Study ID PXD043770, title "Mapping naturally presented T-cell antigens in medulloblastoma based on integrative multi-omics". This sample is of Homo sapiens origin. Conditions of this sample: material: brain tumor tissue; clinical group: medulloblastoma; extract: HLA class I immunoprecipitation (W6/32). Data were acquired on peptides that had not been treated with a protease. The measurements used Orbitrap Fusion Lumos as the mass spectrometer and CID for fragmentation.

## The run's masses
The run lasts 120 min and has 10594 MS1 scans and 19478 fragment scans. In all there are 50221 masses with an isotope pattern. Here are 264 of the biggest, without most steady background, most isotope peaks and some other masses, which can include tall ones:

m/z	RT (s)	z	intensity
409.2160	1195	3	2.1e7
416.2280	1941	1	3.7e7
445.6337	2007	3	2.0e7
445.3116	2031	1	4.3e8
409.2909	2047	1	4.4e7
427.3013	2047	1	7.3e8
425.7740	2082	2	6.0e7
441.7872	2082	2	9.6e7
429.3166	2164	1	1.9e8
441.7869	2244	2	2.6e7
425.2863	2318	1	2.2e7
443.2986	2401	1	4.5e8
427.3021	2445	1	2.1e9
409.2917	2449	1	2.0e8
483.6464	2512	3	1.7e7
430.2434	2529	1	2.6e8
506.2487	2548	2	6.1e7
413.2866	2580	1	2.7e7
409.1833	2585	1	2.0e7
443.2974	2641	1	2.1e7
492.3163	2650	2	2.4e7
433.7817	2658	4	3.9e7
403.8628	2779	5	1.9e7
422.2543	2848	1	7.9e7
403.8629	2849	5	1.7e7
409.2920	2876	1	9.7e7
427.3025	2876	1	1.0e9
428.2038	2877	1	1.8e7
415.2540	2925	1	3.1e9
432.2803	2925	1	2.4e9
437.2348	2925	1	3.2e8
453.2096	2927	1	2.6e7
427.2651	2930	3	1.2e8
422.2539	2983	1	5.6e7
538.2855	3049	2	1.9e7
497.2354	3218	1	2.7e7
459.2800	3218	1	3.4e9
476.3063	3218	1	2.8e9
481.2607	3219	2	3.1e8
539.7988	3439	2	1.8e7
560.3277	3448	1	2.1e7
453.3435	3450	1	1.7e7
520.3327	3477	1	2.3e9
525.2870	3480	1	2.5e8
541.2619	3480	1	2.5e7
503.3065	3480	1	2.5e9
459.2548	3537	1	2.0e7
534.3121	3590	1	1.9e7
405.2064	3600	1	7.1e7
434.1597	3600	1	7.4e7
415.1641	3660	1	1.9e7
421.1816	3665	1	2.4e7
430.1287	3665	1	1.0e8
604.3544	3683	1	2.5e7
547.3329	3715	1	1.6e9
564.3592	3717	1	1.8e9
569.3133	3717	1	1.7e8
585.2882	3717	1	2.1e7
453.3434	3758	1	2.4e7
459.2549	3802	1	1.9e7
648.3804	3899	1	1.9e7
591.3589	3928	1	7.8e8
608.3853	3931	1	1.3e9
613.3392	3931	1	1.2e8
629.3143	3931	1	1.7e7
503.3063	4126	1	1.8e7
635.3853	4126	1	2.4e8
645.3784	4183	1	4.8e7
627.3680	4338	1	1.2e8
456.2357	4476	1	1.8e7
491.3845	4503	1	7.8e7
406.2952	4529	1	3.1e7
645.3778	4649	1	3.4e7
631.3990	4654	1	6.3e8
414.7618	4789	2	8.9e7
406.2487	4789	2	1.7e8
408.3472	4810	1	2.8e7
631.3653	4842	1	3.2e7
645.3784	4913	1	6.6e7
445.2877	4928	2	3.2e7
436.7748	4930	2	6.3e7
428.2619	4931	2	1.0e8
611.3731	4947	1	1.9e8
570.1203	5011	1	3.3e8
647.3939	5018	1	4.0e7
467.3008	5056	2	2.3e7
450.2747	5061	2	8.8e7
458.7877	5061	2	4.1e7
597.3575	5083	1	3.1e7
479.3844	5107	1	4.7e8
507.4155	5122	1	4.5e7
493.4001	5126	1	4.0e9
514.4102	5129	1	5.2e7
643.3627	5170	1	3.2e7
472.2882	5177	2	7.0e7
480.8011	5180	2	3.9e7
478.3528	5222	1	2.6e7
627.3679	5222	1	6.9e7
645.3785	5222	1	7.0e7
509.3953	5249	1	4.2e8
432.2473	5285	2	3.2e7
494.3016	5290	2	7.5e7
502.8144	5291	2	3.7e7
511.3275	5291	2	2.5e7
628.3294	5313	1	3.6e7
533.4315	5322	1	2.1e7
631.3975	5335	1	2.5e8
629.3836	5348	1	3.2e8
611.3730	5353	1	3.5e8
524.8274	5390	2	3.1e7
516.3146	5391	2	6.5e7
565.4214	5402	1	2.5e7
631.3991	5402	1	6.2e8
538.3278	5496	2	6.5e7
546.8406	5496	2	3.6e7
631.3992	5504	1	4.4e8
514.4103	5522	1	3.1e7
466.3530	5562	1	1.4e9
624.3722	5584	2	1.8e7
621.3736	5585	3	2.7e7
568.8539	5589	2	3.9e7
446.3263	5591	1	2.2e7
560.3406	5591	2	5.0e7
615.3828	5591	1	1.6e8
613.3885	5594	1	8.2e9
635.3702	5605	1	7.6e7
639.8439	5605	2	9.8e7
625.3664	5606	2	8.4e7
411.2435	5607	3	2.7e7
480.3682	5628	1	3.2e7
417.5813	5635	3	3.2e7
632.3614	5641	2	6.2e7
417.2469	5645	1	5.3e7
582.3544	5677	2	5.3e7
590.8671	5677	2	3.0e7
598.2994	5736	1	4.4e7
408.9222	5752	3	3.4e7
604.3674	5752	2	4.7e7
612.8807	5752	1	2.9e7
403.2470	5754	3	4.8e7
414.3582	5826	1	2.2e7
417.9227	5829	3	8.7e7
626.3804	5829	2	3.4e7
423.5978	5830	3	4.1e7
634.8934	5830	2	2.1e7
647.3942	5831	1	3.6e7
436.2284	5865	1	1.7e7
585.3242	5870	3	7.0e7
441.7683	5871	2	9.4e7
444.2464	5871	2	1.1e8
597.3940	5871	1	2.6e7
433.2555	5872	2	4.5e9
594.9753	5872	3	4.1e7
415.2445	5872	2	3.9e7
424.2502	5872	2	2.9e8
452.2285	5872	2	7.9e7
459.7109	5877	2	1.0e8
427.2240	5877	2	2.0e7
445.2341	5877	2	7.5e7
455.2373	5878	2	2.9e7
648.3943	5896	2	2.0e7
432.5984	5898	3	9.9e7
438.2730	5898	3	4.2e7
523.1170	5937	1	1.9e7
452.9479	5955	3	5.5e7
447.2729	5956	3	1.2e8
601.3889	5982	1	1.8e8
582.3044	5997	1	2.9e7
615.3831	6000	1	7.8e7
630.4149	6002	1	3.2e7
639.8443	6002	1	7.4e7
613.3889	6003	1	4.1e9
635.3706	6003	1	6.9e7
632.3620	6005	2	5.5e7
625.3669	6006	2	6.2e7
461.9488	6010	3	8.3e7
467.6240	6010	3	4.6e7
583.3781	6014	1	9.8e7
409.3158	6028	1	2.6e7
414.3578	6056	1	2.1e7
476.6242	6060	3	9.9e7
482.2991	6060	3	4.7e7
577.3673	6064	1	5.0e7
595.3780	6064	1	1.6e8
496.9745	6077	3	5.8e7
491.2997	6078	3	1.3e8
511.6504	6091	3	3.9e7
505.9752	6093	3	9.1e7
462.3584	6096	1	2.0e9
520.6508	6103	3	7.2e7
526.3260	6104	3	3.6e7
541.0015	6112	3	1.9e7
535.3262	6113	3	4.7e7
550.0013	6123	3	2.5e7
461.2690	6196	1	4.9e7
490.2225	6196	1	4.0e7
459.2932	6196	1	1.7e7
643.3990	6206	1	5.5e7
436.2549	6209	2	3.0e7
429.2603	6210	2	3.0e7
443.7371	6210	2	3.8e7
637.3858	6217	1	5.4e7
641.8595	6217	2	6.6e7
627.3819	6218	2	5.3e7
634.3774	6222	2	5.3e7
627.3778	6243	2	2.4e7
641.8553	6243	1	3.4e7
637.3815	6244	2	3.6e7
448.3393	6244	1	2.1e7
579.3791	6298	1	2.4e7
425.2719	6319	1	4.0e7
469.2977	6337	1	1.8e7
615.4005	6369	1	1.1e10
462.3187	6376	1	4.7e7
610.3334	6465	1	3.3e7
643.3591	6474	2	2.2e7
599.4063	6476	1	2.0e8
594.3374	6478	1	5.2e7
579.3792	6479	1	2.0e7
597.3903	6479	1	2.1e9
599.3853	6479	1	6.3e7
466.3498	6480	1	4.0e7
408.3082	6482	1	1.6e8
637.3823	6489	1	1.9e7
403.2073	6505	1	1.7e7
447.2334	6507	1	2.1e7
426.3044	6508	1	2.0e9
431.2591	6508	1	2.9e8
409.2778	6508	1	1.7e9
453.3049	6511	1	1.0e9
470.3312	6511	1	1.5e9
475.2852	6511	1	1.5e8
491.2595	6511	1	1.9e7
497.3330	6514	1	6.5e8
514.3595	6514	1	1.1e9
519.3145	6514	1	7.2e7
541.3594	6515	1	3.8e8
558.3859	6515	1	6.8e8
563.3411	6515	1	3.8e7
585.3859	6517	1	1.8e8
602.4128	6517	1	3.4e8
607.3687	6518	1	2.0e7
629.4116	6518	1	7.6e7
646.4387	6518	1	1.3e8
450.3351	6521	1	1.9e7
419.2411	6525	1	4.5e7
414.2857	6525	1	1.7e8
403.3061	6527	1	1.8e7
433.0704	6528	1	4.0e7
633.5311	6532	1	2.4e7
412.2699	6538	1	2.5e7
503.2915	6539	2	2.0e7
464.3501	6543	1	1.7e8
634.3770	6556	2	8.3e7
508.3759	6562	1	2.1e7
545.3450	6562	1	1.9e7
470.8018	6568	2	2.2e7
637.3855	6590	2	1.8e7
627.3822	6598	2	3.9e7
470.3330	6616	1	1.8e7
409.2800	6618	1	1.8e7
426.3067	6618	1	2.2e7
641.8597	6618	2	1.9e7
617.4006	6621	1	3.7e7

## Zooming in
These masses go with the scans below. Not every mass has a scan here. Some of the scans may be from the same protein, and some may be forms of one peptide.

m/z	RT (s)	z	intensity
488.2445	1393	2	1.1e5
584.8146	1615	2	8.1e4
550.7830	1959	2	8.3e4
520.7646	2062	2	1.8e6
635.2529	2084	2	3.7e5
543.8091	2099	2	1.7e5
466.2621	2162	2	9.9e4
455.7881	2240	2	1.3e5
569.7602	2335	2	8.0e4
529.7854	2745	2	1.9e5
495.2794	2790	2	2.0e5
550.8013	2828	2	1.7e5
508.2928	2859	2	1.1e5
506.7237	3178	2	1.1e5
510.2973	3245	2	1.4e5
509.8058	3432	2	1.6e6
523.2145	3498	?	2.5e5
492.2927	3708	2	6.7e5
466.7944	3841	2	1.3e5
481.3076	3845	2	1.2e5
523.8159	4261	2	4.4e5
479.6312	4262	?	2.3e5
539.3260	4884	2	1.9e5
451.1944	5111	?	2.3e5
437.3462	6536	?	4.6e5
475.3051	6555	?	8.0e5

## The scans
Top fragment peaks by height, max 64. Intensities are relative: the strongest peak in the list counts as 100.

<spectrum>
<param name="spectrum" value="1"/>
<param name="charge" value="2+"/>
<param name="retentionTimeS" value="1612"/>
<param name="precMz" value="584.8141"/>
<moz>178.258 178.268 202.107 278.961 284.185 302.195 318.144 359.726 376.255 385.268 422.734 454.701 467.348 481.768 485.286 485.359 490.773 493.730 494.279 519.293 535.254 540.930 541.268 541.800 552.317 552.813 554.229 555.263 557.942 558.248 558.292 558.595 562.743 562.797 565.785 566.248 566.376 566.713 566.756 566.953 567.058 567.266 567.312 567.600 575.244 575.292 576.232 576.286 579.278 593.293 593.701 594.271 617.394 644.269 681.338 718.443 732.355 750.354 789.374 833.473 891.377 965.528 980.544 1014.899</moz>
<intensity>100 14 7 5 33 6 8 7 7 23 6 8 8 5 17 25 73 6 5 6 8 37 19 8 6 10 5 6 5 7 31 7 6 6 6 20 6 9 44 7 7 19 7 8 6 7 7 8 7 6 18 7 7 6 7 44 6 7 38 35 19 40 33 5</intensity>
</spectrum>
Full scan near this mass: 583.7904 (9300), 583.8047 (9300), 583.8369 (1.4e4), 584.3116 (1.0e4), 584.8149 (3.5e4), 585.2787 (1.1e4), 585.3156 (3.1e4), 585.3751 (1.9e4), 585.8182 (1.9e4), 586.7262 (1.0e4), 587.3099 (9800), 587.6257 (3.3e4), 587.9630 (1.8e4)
Assignment: STFDTQITKK, very strong
From: DNA-dependent protein kinase catalytic subunit (PRKDC, P78527)
What each peak is: b3-H2O = 318.144, y6 2+ = 359.726, y3 = 376.255, y8-H2O 2+ = 481.768, y8 2+ = 490.773, y5 = 617.394, y6 = 718.443, y7 = 833.473, y8 = 980.544

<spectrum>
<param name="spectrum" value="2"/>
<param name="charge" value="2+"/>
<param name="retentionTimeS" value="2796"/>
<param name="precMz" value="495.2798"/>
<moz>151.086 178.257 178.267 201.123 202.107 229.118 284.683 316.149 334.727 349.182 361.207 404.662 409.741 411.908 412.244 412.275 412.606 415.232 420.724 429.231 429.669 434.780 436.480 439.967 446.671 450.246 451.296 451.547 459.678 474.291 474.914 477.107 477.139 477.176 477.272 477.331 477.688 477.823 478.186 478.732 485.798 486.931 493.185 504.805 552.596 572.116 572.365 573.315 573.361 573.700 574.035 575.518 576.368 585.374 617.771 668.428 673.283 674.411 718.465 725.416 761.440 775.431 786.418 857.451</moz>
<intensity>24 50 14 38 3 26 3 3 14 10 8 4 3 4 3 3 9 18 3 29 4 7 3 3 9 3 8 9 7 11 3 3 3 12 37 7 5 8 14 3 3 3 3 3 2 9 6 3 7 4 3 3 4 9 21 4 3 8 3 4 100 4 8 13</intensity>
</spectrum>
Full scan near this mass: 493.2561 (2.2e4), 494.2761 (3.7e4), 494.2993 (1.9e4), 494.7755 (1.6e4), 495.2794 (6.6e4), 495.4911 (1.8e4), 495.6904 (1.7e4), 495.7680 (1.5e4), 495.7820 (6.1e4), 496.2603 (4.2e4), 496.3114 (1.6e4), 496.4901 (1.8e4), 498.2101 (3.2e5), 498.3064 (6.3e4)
Assignment: DISTVIVDK, very strong
From: Long-chain-fatty-acid--CoA ligase 6 (ACSL6, Q9UKU0)
What each peak is: a2 = 201.123, b2 = 229.118, b3 = 316.149, y3 = 361.207, y4 = 474.291, y5 = 573.361, y6 = 674.411, y7 = 761.440

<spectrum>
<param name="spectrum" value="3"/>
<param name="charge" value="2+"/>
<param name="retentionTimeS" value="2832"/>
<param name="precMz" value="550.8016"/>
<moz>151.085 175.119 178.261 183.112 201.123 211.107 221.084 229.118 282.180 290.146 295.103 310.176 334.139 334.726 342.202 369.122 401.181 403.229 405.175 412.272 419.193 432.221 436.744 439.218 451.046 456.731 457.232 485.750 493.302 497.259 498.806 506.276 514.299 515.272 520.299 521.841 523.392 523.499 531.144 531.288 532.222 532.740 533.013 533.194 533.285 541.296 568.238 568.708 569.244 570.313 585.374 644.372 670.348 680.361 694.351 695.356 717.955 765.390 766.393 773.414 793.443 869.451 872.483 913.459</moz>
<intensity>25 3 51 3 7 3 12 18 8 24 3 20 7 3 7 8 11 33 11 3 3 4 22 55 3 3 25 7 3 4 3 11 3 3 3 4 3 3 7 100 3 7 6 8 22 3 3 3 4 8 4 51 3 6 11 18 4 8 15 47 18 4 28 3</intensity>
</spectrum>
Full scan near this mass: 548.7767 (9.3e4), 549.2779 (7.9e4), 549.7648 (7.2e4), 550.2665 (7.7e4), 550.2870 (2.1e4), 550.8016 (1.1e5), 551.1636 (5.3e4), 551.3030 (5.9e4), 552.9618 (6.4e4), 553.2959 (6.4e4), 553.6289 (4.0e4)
Assignment: EVVEIQIDR, very strong
From: RuvB-like 2 (RUVBL2, Q9Y230)
What each peak is: y1 = 175.119, a2 = 201.123, b2-H2O = 211.107, b2 = 229.118, y2 = 290.146, b3-H2O = 310.176, int(VEI) = 342.202, y3 = 403.229, y7 2+ = 436.744, b4-H2O = 439.218, b4 = 457.232, y4 = 531.288, b5 = 570.313, y5 = 644.372, b6-H2O = 680.361, y6 = 773.414, b7-H2O = 793.443, y7 = 872.483
Probably mixed in: DAFAYVQER, charge 2, m/z 549.76; its peaks: b3 = 334.139, b4 = 405.175, y3 = 432.221, b5 = 568.238, y5 = 694.351, y6 = 765.390

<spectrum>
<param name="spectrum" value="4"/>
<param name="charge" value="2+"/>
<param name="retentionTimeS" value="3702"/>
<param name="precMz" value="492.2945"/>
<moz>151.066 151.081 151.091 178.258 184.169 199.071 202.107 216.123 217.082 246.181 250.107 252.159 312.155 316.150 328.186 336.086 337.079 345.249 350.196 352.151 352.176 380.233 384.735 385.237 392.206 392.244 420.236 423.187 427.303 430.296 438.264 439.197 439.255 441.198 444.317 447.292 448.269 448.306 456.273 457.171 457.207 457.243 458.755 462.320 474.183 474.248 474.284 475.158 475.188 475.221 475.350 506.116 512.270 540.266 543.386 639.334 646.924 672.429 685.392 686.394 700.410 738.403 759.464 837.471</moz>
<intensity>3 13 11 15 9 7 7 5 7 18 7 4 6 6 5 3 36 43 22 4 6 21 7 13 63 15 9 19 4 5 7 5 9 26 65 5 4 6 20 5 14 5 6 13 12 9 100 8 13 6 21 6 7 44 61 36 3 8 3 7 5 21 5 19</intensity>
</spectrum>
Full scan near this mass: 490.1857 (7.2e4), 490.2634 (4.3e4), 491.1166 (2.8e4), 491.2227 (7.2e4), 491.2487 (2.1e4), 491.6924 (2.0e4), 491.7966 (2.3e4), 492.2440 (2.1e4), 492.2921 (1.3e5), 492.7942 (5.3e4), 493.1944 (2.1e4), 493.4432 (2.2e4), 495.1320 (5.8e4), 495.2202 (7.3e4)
Assignment: [Gln->pyro-Glu]-QISEVVVVK, very strong
From: Cold-inducible RNA-binding protein (CIRBP, Q14011)
What each peak is: int(SE-H2O) = 199.071, int(SE) = 217.082, y2 = 246.181, b3 = 312.155, int(SEV) = 316.150, int(EVV) = 328.186, y3 = 345.249, y7 2+ = 380.233, b4-H2O = 423.187, b4 = 441.198, y4 = 444.317, a5 = 512.270, b5 = 540.266, y5 = 543.386, b6 = 639.334, y6 = 672.429, b7 = 738.403, y7 = 759.464, b8 = 837.471

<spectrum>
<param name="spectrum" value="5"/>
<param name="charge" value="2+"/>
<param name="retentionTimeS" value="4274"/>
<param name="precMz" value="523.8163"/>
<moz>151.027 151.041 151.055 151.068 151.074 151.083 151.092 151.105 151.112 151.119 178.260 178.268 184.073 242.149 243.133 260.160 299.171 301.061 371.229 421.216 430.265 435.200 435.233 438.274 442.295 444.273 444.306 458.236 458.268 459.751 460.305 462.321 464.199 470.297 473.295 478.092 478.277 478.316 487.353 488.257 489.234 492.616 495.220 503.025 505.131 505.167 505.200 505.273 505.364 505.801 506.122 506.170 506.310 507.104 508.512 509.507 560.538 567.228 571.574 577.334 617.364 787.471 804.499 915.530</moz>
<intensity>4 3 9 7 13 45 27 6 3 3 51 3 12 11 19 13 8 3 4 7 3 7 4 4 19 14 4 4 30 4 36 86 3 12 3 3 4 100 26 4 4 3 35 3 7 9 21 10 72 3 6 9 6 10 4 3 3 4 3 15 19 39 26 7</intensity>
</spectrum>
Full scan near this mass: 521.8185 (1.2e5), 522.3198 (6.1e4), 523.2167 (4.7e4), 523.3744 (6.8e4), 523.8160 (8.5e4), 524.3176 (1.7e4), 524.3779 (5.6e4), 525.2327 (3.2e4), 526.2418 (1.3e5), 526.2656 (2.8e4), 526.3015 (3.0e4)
Assignment: LEKVFGIQL, very strong
From: Melanoma-associated antigen D2 (MAGED2, Q9UNF1)
What each peak is: y2-H2O = 242.149, b2 = 243.133, y2 = 260.160, b3 = 371.229, y4 = 430.265, b8 2+ = 458.268, b4 = 470.297, y5 = 577.334, b5 = 617.364, b7 = 787.471, y7 = 804.499, b8 = 915.530

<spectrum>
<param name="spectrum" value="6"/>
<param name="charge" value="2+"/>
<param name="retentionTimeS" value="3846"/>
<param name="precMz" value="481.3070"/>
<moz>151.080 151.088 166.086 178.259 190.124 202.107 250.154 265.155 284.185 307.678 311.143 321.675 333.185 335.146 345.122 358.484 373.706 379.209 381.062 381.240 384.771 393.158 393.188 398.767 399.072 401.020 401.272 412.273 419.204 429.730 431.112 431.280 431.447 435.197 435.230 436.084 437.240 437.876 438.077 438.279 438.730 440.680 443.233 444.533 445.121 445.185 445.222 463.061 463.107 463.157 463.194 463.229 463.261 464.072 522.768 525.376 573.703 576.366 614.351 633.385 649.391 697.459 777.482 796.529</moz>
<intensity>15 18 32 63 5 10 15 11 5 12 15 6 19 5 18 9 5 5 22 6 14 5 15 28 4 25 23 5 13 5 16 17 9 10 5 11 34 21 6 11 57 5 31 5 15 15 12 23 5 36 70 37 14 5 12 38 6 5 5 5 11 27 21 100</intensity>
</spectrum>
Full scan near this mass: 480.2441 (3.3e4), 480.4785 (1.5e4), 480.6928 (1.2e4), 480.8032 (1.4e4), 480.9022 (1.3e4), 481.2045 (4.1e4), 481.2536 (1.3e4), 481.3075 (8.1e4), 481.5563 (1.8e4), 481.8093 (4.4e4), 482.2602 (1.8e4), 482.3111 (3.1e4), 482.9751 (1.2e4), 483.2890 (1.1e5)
Assignment: AIKLVTAVF, very strong
From: Nipped-B-like protein (NIPBL, Q6KC79)
What each peak is: y1 = 166.086, y2 = 265.155, b8 2+ = 398.767, y4 = 437.240, b5 = 525.376, y6 = 649.391, b7 = 697.459, y7 = 777.482, b8 = 796.529

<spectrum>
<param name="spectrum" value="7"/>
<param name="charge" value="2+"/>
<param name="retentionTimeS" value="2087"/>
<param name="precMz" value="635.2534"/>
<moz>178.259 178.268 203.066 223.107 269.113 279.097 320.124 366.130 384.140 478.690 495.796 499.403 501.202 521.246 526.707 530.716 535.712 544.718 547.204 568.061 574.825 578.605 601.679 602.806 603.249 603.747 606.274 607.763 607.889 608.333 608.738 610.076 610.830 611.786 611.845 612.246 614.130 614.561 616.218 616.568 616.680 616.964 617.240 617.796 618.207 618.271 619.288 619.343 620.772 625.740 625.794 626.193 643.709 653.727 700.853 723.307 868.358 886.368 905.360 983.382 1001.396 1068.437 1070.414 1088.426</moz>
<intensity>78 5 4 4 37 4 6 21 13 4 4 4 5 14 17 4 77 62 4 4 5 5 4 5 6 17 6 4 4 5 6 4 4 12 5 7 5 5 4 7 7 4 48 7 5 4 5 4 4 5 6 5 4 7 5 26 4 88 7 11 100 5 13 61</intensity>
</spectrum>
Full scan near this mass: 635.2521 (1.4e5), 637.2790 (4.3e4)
Assignment: GGSYRDSYDSY, very strong
From: Cold-inducible RNA-binding protein (CIRBP, Q14011)
What each peak is: int(DS) = 203.066, y2 = 269.113, int(YD) = 279.097, y3-H2O = 366.130, y3 = 384.140, b9 2+ = 501.202, b5 = 521.246, b10-H2O 2+ = 535.712, b10 2+ = 544.718, y4 = 547.204, b7 = 723.307, b8-H2O = 868.358, b8 = 886.368, y7 = 905.360, b9-H2O = 983.382, b9 = 1001.396, b10-H2O = 1070.414, b10 = 1088.426

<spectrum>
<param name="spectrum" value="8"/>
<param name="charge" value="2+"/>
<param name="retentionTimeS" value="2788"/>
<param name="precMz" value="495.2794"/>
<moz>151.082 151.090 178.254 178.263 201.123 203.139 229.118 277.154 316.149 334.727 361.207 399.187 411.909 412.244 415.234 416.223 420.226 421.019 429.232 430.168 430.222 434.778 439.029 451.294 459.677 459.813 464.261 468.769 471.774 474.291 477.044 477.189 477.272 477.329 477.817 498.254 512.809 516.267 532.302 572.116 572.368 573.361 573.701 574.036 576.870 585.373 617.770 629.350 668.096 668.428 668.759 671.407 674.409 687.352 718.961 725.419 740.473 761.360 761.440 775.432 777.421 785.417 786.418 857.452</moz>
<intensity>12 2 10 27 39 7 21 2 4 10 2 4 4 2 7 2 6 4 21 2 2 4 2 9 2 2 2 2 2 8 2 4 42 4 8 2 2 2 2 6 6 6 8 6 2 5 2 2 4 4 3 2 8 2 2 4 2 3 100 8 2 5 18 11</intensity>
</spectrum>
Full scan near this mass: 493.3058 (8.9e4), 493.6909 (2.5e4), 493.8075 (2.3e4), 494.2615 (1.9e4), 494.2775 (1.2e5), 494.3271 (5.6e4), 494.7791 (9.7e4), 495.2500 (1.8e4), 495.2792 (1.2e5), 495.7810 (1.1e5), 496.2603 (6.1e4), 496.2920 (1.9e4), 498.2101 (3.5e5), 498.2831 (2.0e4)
Same precursor as scan 2 and at about the same time. Shared peaks include that scan's b2, b3, y3, y4, y5, y6 and y7.
Assignment: DISTVIVDK, very strong
From: Long-chain-fatty-acid--CoA ligase 6 (ACSL6, Q9UKU0)
What each peak is: a2 = 201.123, b2 = 229.118, b3 = 316.149, y3 = 361.207, b4-H2O = 399.187, y4 = 474.291, b5-H2O = 498.254, b5 = 516.267, y5 = 573.361, b6 = 629.350, y6 = 674.409, y7 = 761.440

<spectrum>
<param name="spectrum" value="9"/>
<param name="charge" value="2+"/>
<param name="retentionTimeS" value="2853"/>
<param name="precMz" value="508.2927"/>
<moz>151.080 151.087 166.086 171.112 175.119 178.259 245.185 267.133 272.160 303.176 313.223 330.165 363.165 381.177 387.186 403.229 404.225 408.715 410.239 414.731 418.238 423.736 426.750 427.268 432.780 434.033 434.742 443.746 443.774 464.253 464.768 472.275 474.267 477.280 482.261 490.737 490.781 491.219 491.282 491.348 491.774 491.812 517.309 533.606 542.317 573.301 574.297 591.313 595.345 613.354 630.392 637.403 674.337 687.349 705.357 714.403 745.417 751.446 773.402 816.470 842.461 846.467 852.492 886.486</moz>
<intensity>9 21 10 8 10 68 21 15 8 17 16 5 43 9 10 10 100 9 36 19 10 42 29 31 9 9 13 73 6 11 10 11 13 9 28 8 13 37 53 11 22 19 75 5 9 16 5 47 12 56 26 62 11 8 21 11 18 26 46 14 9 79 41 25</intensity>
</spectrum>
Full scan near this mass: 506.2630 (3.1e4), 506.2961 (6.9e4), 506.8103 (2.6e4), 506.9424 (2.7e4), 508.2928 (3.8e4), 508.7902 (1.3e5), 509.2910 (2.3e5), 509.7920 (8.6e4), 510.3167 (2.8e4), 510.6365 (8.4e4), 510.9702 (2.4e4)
Assignment: SIELVAVER, strong
From: Transmembrane protein 131 (TMEM131, Q92545)
What each peak is: y1 = 175.119, b3 = 330.165, y3 = 403.229, y4 = 474.267, b5 = 542.317, b6-H2O = 595.345, b6 = 613.354
Probably mixed in: AVTDILTQR, charge 2, m/z 508.79; its peaks: b2 = 171.112, b3 = 272.160, y2 = 303.176, b4 = 387.186, y3 = 404.225, y4 = 517.309, y5 = 630.392, b7 = 714.403, y6 = 745.417, b8 = 842.461, y7 = 846.467

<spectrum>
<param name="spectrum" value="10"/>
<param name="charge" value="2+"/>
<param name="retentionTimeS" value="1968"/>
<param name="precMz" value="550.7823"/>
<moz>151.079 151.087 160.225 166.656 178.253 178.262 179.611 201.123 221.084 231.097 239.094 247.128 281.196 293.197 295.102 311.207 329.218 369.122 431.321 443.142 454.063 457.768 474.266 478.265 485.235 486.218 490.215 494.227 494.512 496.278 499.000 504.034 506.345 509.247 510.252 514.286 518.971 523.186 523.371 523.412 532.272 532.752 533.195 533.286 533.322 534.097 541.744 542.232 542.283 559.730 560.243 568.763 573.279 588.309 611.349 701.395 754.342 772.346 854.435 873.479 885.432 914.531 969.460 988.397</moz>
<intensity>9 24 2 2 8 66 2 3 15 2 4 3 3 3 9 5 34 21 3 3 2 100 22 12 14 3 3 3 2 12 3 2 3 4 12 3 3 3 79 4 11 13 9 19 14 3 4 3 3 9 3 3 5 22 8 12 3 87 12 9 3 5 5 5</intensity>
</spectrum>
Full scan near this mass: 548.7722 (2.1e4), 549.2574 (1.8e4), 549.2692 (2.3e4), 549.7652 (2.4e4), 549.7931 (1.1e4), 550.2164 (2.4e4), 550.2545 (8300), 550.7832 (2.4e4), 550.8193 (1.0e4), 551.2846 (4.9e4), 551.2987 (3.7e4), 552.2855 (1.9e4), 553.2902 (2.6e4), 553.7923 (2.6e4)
Assignment: KSLPGQNEDL, very strong
From: Cystatin-A (CSTA, P01040)
What each peak is: y2 = 247.128, b3-H2O = 311.207, b3 = 329.218, b9 2+ = 485.235, y4 = 490.215, b6 = 611.349, y7-H2O = 754.342, y7 = 772.346, b8 = 854.435, y8 = 885.432, b9 = 969.460
Probably mixed in: EVATLNPTTR, charge 2, m/z 551.30; its peaks: y4 = 474.266, b5 = 514.286, y5 = 588.309, y6 = 701.395, y8 = 873.479

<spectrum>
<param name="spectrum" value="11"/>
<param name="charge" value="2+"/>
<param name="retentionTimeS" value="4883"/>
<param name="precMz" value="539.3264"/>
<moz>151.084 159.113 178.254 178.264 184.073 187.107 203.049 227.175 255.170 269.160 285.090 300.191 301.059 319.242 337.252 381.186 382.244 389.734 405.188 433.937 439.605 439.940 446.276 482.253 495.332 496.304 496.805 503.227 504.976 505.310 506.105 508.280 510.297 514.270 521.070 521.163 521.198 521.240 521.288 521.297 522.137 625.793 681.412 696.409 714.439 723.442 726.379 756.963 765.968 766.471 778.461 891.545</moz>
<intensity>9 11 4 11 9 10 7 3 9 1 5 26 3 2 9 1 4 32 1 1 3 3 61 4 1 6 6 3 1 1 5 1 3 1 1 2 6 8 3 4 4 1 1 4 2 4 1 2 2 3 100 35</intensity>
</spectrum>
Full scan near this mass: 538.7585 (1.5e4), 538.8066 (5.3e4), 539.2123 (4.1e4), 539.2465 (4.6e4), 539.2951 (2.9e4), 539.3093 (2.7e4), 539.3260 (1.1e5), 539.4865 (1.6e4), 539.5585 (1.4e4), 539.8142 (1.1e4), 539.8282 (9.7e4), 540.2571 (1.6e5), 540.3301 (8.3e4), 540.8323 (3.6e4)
Assignment: SVLPWIILH, very strong
From: Calcineurin-binding protein cabin-1 (CABIN1, Q9Y6J0)
What each peak is: a2 = 159.113, b2 = 187.107, int(II) = 227.175, y2 = 269.160, b3 = 300.191, y3 = 382.244, y6 2+ = 389.734, y7 2+ = 446.276, y4 = 495.332, y5 = 681.412, b6 = 696.409, y6 = 778.461, y7 = 891.545

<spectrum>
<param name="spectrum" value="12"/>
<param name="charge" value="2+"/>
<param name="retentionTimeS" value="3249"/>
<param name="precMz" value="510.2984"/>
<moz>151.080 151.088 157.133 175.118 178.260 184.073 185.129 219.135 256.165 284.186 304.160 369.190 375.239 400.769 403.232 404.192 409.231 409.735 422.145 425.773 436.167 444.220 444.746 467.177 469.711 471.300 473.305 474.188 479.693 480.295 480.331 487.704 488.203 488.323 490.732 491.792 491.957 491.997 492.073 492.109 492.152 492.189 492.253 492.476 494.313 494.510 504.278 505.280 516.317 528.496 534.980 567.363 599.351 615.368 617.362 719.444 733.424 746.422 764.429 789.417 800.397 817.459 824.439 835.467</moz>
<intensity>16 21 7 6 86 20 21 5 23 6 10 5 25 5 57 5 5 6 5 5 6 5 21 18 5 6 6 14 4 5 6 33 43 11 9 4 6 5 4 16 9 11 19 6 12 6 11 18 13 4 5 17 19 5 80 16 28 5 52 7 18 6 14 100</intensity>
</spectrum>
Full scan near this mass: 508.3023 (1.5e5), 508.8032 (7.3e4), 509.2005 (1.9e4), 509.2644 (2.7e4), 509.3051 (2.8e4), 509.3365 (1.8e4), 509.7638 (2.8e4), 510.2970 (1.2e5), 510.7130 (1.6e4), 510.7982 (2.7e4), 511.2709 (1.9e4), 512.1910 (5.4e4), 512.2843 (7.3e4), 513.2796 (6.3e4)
Assignment: LAAFLTVER, very strong
From: Glutamate receptor 4 (GRIA4, P48058) (or a close relative)
What each peak is: a2 = 157.133, y1 = 175.118, b2 = 185.129, b3 = 256.165, y2 = 304.160, a4 = 375.239, b4 = 403.232, y7-H2O 2+ = 409.231, y8-H2O 2+ = 444.746, a5 = 488.323, y4 = 504.278, b5 = 516.317, b6-H2O = 599.351, b6 = 617.362, y6-H2O = 746.422, y6 = 764.429, y7-H2O = 817.459, y7 = 835.467

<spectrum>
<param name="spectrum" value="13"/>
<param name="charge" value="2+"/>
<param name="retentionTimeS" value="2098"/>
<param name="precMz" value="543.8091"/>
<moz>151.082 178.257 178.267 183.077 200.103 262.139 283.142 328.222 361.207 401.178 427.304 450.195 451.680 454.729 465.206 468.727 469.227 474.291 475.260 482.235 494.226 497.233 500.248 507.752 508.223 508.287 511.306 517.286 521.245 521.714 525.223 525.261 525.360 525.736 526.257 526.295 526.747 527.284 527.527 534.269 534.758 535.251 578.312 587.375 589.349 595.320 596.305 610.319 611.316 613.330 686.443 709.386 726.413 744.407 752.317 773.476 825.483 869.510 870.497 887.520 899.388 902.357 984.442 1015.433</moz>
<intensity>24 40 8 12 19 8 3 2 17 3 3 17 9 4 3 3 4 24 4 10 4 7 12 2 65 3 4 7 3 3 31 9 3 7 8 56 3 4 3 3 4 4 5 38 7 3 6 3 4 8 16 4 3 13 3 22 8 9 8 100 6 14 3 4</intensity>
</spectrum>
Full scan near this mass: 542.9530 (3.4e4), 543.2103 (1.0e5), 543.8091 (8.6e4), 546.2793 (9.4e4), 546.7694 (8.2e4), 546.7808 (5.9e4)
Assignment: AQNSVIIVDK, very strong
From: Transferrin receptor protein 1 (TFRC, P02786)
What each peak is: b2-NH3 = 183.077, b2 = 200.103, y2 = 262.139, y3 = 361.207, b4 = 401.178, y4 = 474.291, b5-H2O = 482.235, b5 = 500.248, y9 2+ = 508.287, y5 = 587.375, b6-H2O = 595.320, b6-NH3 = 596.305, b6 = 613.330, y6 = 686.443, b7-NH3 = 709.386, b7 = 726.413, y7 = 773.476, b8 = 825.483, y8-H2O = 869.510, y8-NH3 = 870.497, y8 = 887.520

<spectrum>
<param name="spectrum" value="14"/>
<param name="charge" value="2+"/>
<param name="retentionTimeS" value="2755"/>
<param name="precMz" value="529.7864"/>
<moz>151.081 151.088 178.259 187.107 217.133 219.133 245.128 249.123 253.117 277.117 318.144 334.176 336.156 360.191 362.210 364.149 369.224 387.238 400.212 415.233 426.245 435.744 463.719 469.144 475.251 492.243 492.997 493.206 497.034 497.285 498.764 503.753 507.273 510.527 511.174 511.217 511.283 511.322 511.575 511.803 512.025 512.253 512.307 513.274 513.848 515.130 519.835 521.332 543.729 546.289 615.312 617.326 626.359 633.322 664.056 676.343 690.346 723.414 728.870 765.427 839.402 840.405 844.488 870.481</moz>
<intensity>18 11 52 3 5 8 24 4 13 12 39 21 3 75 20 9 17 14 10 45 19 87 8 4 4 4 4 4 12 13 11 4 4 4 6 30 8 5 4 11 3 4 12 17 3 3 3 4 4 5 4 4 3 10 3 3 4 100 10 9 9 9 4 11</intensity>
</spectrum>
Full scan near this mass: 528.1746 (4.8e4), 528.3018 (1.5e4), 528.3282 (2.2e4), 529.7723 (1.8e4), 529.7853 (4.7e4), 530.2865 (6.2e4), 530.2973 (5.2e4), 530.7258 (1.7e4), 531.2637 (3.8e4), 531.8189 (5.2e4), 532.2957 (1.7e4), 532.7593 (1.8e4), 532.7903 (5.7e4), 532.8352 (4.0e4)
Assignment: TSFPLSGPPR, very strong
From: Run domain Beclin-1-interacting and cysteine-rich domain-containing protein (RUBCN, Q92622)
What each peak is: b3-H2O = 318.144, b3 = 336.156, y7 2+ = 362.210, y3 = 369.224, y4 = 426.245, y8 2+ = 435.744, y5 = 513.274, b5 = 546.289, b6-H2O = 615.312, y6 = 626.359, b6 = 633.322, b7 = 690.346, y7 = 723.414, y8 = 870.481

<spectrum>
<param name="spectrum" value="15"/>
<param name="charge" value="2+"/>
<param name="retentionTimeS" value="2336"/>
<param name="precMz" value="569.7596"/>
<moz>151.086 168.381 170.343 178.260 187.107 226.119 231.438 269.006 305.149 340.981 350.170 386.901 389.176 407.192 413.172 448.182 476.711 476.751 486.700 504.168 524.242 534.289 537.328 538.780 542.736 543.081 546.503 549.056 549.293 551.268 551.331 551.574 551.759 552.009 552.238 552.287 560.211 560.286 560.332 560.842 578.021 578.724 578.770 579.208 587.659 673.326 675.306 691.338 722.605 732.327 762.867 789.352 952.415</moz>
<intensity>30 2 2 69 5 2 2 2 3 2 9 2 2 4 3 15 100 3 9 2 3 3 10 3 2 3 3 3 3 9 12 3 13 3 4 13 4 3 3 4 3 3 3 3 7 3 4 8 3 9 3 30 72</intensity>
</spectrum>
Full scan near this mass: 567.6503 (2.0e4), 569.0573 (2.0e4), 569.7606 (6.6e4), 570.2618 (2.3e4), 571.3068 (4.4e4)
Assignment: SVYGGGGIHEY, very strong
From: E3 ubiquitin-protein ligase MYCBP2 (MYCBP2, O75592)
What each peak is: b2 = 187.107, b3 = 350.170, b4 = 407.192, y3 = 448.182, y9 2+ = 476.711, b8-H2O = 673.326, y6 = 675.306, b8 = 691.338, y7 = 732.327, y8 = 789.352, y9 = 952.415

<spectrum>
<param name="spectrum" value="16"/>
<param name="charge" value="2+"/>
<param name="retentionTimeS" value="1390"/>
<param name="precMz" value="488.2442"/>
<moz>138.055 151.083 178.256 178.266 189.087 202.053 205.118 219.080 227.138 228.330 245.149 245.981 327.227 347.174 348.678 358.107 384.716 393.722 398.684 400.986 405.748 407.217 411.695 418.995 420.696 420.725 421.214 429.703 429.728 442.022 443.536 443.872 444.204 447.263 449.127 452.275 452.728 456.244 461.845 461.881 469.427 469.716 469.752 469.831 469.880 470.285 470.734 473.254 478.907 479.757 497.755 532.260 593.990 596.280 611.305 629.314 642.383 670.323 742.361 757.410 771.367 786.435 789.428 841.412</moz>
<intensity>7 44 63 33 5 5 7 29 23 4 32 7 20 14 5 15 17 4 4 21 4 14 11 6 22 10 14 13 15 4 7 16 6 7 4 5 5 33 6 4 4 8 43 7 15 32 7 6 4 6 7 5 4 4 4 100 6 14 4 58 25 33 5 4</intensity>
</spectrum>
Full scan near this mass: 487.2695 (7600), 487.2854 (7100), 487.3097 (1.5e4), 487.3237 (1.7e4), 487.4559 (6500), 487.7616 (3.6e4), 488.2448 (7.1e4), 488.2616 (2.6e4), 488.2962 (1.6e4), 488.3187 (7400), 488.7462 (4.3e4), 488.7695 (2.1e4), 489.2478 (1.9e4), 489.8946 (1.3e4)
Assignment: AM[Oxidation]KPPETSV, very strong
From: Clathrin coat assembly protein AP180 (SNAP91, O60641)
What each peak is: y2 = 205.118, b2 = 219.080, b3 = 347.174, b8-H2O 2+ = 420.696, y8-CH4SO 2+ = 420.725, b8 2+ = 429.703, y8 2+ = 452.728, parent-CH4SO 2+ = 456.244, y5 = 532.260, y6-H2O = 611.305, y6 = 629.314, b6 = 670.323, y7 = 757.410, b7 = 771.367

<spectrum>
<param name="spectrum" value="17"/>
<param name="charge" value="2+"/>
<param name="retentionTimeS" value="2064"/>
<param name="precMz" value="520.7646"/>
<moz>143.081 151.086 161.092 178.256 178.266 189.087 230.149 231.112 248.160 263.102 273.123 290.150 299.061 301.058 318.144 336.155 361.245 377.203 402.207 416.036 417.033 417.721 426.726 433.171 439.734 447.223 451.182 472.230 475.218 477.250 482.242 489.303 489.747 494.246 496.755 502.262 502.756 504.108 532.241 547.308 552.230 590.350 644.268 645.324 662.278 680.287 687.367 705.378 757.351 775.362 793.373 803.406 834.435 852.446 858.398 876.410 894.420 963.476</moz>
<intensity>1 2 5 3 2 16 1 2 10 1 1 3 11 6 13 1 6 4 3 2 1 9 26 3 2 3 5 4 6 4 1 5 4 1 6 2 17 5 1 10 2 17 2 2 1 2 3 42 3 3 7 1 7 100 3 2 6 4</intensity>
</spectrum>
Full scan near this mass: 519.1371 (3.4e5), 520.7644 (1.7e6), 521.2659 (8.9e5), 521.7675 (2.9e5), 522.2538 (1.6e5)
Against scan 1, this peptide measures about 128.10 Da lighter. Shifted by that mass: scan 1's y3 to 248.160 (y2 here), y5 to 489.303 (y4 here), y6 to 590.350 (y5 here), y7 to 705.378 (y6 here), y8 to 852.446 (y7 here).
Assignment: STFDTQITK, very strong
From: DNA-dependent protein kinase catalytic subunit (PRKDC, P78527)
What each peak is: a2 = 161.092, b2 = 189.087, y2-H2O = 230.149, y2 = 248.160, int(FD) = 263.102, b3-H2O = 318.144, b3 = 336.155, y3 = 361.245, y7-H2O 2+ = 417.721, y7 2+ = 426.726, b4-H2O = 433.171, b4 = 451.182, y8 2+ = 477.250, y4 = 489.303, b5 = 552.230, y5 = 590.350, b6-H2O = 662.278, b6 = 680.287, y6-H2O = 687.367, y6 = 705.378, b7-H2O = 775.362, b7 = 793.373, y7-H2O = 834.435, y7 = 852.446, b8-H2O = 876.410, b8 = 894.420

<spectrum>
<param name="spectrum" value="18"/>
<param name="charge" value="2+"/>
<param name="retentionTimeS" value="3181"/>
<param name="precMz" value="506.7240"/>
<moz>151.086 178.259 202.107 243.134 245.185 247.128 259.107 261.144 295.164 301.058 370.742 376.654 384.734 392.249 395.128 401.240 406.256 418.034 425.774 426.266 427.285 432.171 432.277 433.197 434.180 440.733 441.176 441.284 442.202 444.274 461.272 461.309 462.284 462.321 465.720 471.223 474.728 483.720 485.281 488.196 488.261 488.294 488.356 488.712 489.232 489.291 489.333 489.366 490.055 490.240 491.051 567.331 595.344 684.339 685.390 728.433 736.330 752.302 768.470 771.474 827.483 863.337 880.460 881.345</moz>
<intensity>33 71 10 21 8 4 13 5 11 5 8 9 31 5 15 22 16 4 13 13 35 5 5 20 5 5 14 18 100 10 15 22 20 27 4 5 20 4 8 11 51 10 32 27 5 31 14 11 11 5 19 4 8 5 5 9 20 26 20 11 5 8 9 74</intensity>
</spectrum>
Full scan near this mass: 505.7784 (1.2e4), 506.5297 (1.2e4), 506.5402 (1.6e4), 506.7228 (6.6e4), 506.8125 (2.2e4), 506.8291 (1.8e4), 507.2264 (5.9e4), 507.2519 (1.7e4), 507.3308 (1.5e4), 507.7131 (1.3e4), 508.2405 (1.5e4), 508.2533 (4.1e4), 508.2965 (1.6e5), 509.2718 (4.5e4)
Assignment: [Acetyl]-SFGRDM[Oxidation]EL, strong
From: Serine/threonine-protein kinase DCLK1 (DCLK1, O15075)
What each peak is: y2-H2O = 243.134, b2-H2O = 259.107, y2 = 261.144, b6 2+ = 376.654, b7-H2O 2+ = 432.171, y7-H2O 2+ = 433.197, b7 2+ = 441.176, y7 2+ = 442.202, b4 = 490.240, y6 = 736.330, b6 = 752.302, b7-H2O = 863.337, b7 = 881.345

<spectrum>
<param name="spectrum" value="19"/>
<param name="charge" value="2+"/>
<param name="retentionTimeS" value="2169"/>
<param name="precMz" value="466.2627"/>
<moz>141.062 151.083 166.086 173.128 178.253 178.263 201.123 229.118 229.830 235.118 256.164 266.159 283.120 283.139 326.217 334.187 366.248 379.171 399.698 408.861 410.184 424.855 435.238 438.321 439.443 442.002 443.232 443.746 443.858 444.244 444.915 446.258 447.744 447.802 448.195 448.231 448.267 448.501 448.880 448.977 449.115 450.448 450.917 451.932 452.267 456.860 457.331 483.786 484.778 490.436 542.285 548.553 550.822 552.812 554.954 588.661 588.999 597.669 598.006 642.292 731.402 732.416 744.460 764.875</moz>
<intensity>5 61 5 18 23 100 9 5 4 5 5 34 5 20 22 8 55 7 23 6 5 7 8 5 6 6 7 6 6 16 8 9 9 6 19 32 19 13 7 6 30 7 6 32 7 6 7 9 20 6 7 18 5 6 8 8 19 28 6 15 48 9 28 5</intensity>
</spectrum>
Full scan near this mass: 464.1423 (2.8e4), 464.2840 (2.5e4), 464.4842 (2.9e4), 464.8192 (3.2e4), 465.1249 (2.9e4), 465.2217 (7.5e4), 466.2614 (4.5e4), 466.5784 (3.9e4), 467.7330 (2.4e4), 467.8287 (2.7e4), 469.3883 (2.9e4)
Assignment: no confident match

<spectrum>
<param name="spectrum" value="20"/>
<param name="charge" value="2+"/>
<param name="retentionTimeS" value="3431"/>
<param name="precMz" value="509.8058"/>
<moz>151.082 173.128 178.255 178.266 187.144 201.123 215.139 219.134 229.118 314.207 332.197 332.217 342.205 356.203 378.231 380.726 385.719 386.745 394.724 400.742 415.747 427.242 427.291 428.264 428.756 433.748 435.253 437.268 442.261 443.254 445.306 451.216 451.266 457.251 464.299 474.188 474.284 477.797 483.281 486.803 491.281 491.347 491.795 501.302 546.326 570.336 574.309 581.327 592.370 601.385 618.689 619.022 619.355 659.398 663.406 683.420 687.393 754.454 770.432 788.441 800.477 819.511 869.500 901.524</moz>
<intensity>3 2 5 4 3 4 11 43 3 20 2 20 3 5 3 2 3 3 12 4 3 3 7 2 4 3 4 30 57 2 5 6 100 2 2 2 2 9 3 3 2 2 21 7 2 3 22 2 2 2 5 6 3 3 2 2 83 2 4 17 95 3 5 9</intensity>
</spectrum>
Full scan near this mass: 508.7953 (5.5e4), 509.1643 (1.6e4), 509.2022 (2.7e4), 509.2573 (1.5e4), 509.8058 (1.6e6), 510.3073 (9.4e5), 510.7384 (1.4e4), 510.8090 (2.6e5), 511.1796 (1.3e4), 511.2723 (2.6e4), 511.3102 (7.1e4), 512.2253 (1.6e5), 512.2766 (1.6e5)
Assignment: AQRAFILTV, very strong
From: Calcineurin-binding protein cabin-1 (CABIN1, Q9Y6J0)
What each peak is: int(LT-CO) = 187.144, y2-H2O = 201.123, int(LT) = 215.139, y2 = 219.134, y3-H2O = 314.207, int(AFI) = 332.197, y3 = 332.217, b3 = 356.203, b7 2+ = 400.742, b4 = 427.242, y4-H2O = 427.291, b8-H2O 2+ = 442.261, y4 = 445.306, b8 2+ = 451.266, y8 2+ = 474.284, b5 = 574.309, y5 = 592.370, a6 = 659.398, y6 = 663.406, b6 = 687.393, b7 = 800.477, y7 = 819.511, b8 = 901.524

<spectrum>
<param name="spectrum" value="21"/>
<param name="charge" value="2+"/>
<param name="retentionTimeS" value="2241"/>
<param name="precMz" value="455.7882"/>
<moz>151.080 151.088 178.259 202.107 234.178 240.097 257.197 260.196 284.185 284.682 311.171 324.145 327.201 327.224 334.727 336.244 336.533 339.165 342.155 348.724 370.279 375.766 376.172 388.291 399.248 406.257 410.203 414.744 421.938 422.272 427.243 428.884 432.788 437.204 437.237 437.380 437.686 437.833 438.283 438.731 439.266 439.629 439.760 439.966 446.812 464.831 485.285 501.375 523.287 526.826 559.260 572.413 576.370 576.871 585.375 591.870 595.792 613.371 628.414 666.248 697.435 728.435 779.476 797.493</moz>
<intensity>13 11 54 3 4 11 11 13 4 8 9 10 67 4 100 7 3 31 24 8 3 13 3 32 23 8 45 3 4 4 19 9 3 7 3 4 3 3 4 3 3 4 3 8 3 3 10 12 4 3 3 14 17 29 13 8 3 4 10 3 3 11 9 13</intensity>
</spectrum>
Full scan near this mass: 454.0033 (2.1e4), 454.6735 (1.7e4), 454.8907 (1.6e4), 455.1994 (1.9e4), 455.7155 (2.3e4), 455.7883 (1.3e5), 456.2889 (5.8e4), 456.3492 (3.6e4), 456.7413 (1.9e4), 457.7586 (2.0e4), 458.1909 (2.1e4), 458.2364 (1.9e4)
Assignment: [Gln->pyro-Glu]-QQVAIKKI, very strong
From: Mitogen-activated protein kinase 7 (MAPK7, Q13164)
What each peak is: b2 = 240.097, y2 = 260.196, a3 = 311.171, y6 2+ = 336.244, b3 = 339.165, y3-H2O = 370.279, y3 = 388.291, b4 = 410.203, y4 = 501.375, b5 = 523.287, y5 = 572.413, b7 = 779.476

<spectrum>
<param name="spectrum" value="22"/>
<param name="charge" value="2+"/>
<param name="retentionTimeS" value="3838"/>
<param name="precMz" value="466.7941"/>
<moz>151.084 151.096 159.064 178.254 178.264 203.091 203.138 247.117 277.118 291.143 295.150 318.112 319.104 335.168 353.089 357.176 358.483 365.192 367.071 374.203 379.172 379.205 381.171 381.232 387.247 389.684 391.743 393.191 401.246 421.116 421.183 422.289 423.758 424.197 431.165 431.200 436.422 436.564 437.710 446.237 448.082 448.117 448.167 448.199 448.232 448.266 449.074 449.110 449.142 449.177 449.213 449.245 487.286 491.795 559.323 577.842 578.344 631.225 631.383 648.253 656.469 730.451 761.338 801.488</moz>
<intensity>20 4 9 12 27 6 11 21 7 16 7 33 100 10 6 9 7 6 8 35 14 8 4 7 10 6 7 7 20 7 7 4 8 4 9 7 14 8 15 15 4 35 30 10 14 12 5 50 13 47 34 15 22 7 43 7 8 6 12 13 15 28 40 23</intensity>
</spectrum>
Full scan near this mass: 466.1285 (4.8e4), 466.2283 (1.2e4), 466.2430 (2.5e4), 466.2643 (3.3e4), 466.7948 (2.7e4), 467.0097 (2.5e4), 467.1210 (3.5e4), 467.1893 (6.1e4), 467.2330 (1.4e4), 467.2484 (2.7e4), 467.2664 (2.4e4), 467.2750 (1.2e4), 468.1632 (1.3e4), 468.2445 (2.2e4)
Assignment: FEKLIVAL, strong
From: Annexin A5 (ANXA5, P08758)
What each peak is: y2 = 203.138, b2 = 277.118, b7 2+ = 401.246, b5 = 631.383, y6 = 656.469, b6 = 730.451, b7 = 801.488

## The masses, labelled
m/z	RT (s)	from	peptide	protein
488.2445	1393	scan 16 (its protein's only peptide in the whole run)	AM[Oxidation]KPPETSV	SNAP91 (rests on one peptide)
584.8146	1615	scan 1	STFDTQITKK	PRKDC
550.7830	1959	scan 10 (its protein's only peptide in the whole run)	KSLPGQNEDL	CSTA (rests on one peptide)
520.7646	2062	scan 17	STFDTQITK	PRKDC
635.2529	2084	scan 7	GGSYRDSYDSY	CIRBP
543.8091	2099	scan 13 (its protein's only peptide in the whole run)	AQNSVIIVDK	TFRC (rests on one peptide)
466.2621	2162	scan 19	unknown	-
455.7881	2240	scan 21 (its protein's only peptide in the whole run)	[Gln->pyro-Glu]-QQVAIKKI	MAPK7 (rests on one peptide)
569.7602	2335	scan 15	SVYGGGGIHEY	MYCBP2
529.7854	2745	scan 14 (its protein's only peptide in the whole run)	TSFPLSGPPR	RUBCN (rests on one peptide)
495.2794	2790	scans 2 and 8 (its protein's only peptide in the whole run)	DISTVIVDK	ACSL6 (rests on one peptide)
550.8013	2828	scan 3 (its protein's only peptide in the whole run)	EVVEIQIDR	RUVBL2 (rests on one peptide)
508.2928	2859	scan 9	SIELVAVER	TMEM131
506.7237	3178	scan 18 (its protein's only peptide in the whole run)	[Acetyl]-SFGRDM[Oxidation]EL	DCLK1 (rests on one peptide)
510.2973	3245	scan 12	LAAFLTVER	GRIA4 (or a close relative)
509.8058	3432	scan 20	AQRAFILTV	CABIN1
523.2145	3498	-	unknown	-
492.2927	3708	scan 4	[Gln->pyro-Glu]-QISEVVVVK	CIRBP
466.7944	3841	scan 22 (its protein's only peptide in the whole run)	FEKLIVAL	ANXA5 (rests on one peptide)
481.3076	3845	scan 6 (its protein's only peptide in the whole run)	AIKLVTAVF	NIPBL (rests on one peptide)
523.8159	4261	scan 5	LEKVFGIQL	MAGED2
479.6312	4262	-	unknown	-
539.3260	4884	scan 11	SVLPWIILH	CABIN1
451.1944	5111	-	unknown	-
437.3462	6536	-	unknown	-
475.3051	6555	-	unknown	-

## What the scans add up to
- Scans 1 and 17: 2 peptides of DNA-dependent protein kinase catalytic subunit (PRKDC, P78527). These scans cover residues 1861-1870 of its 4128 residues.
- Scans 4 and 7: 2 peptides of Cold-inducible RNA-binding protein (CIRBP, Q14011). These scans cover residues 31-39 and 157-167 of its 172 residues.
- Scans 11 and 20: 2 peptides of Calcineurin-binding protein cabin-1 (CABIN1, Q9Y6J0). These scans cover residues 844-852 and 1649-1657 of its 2220 residues.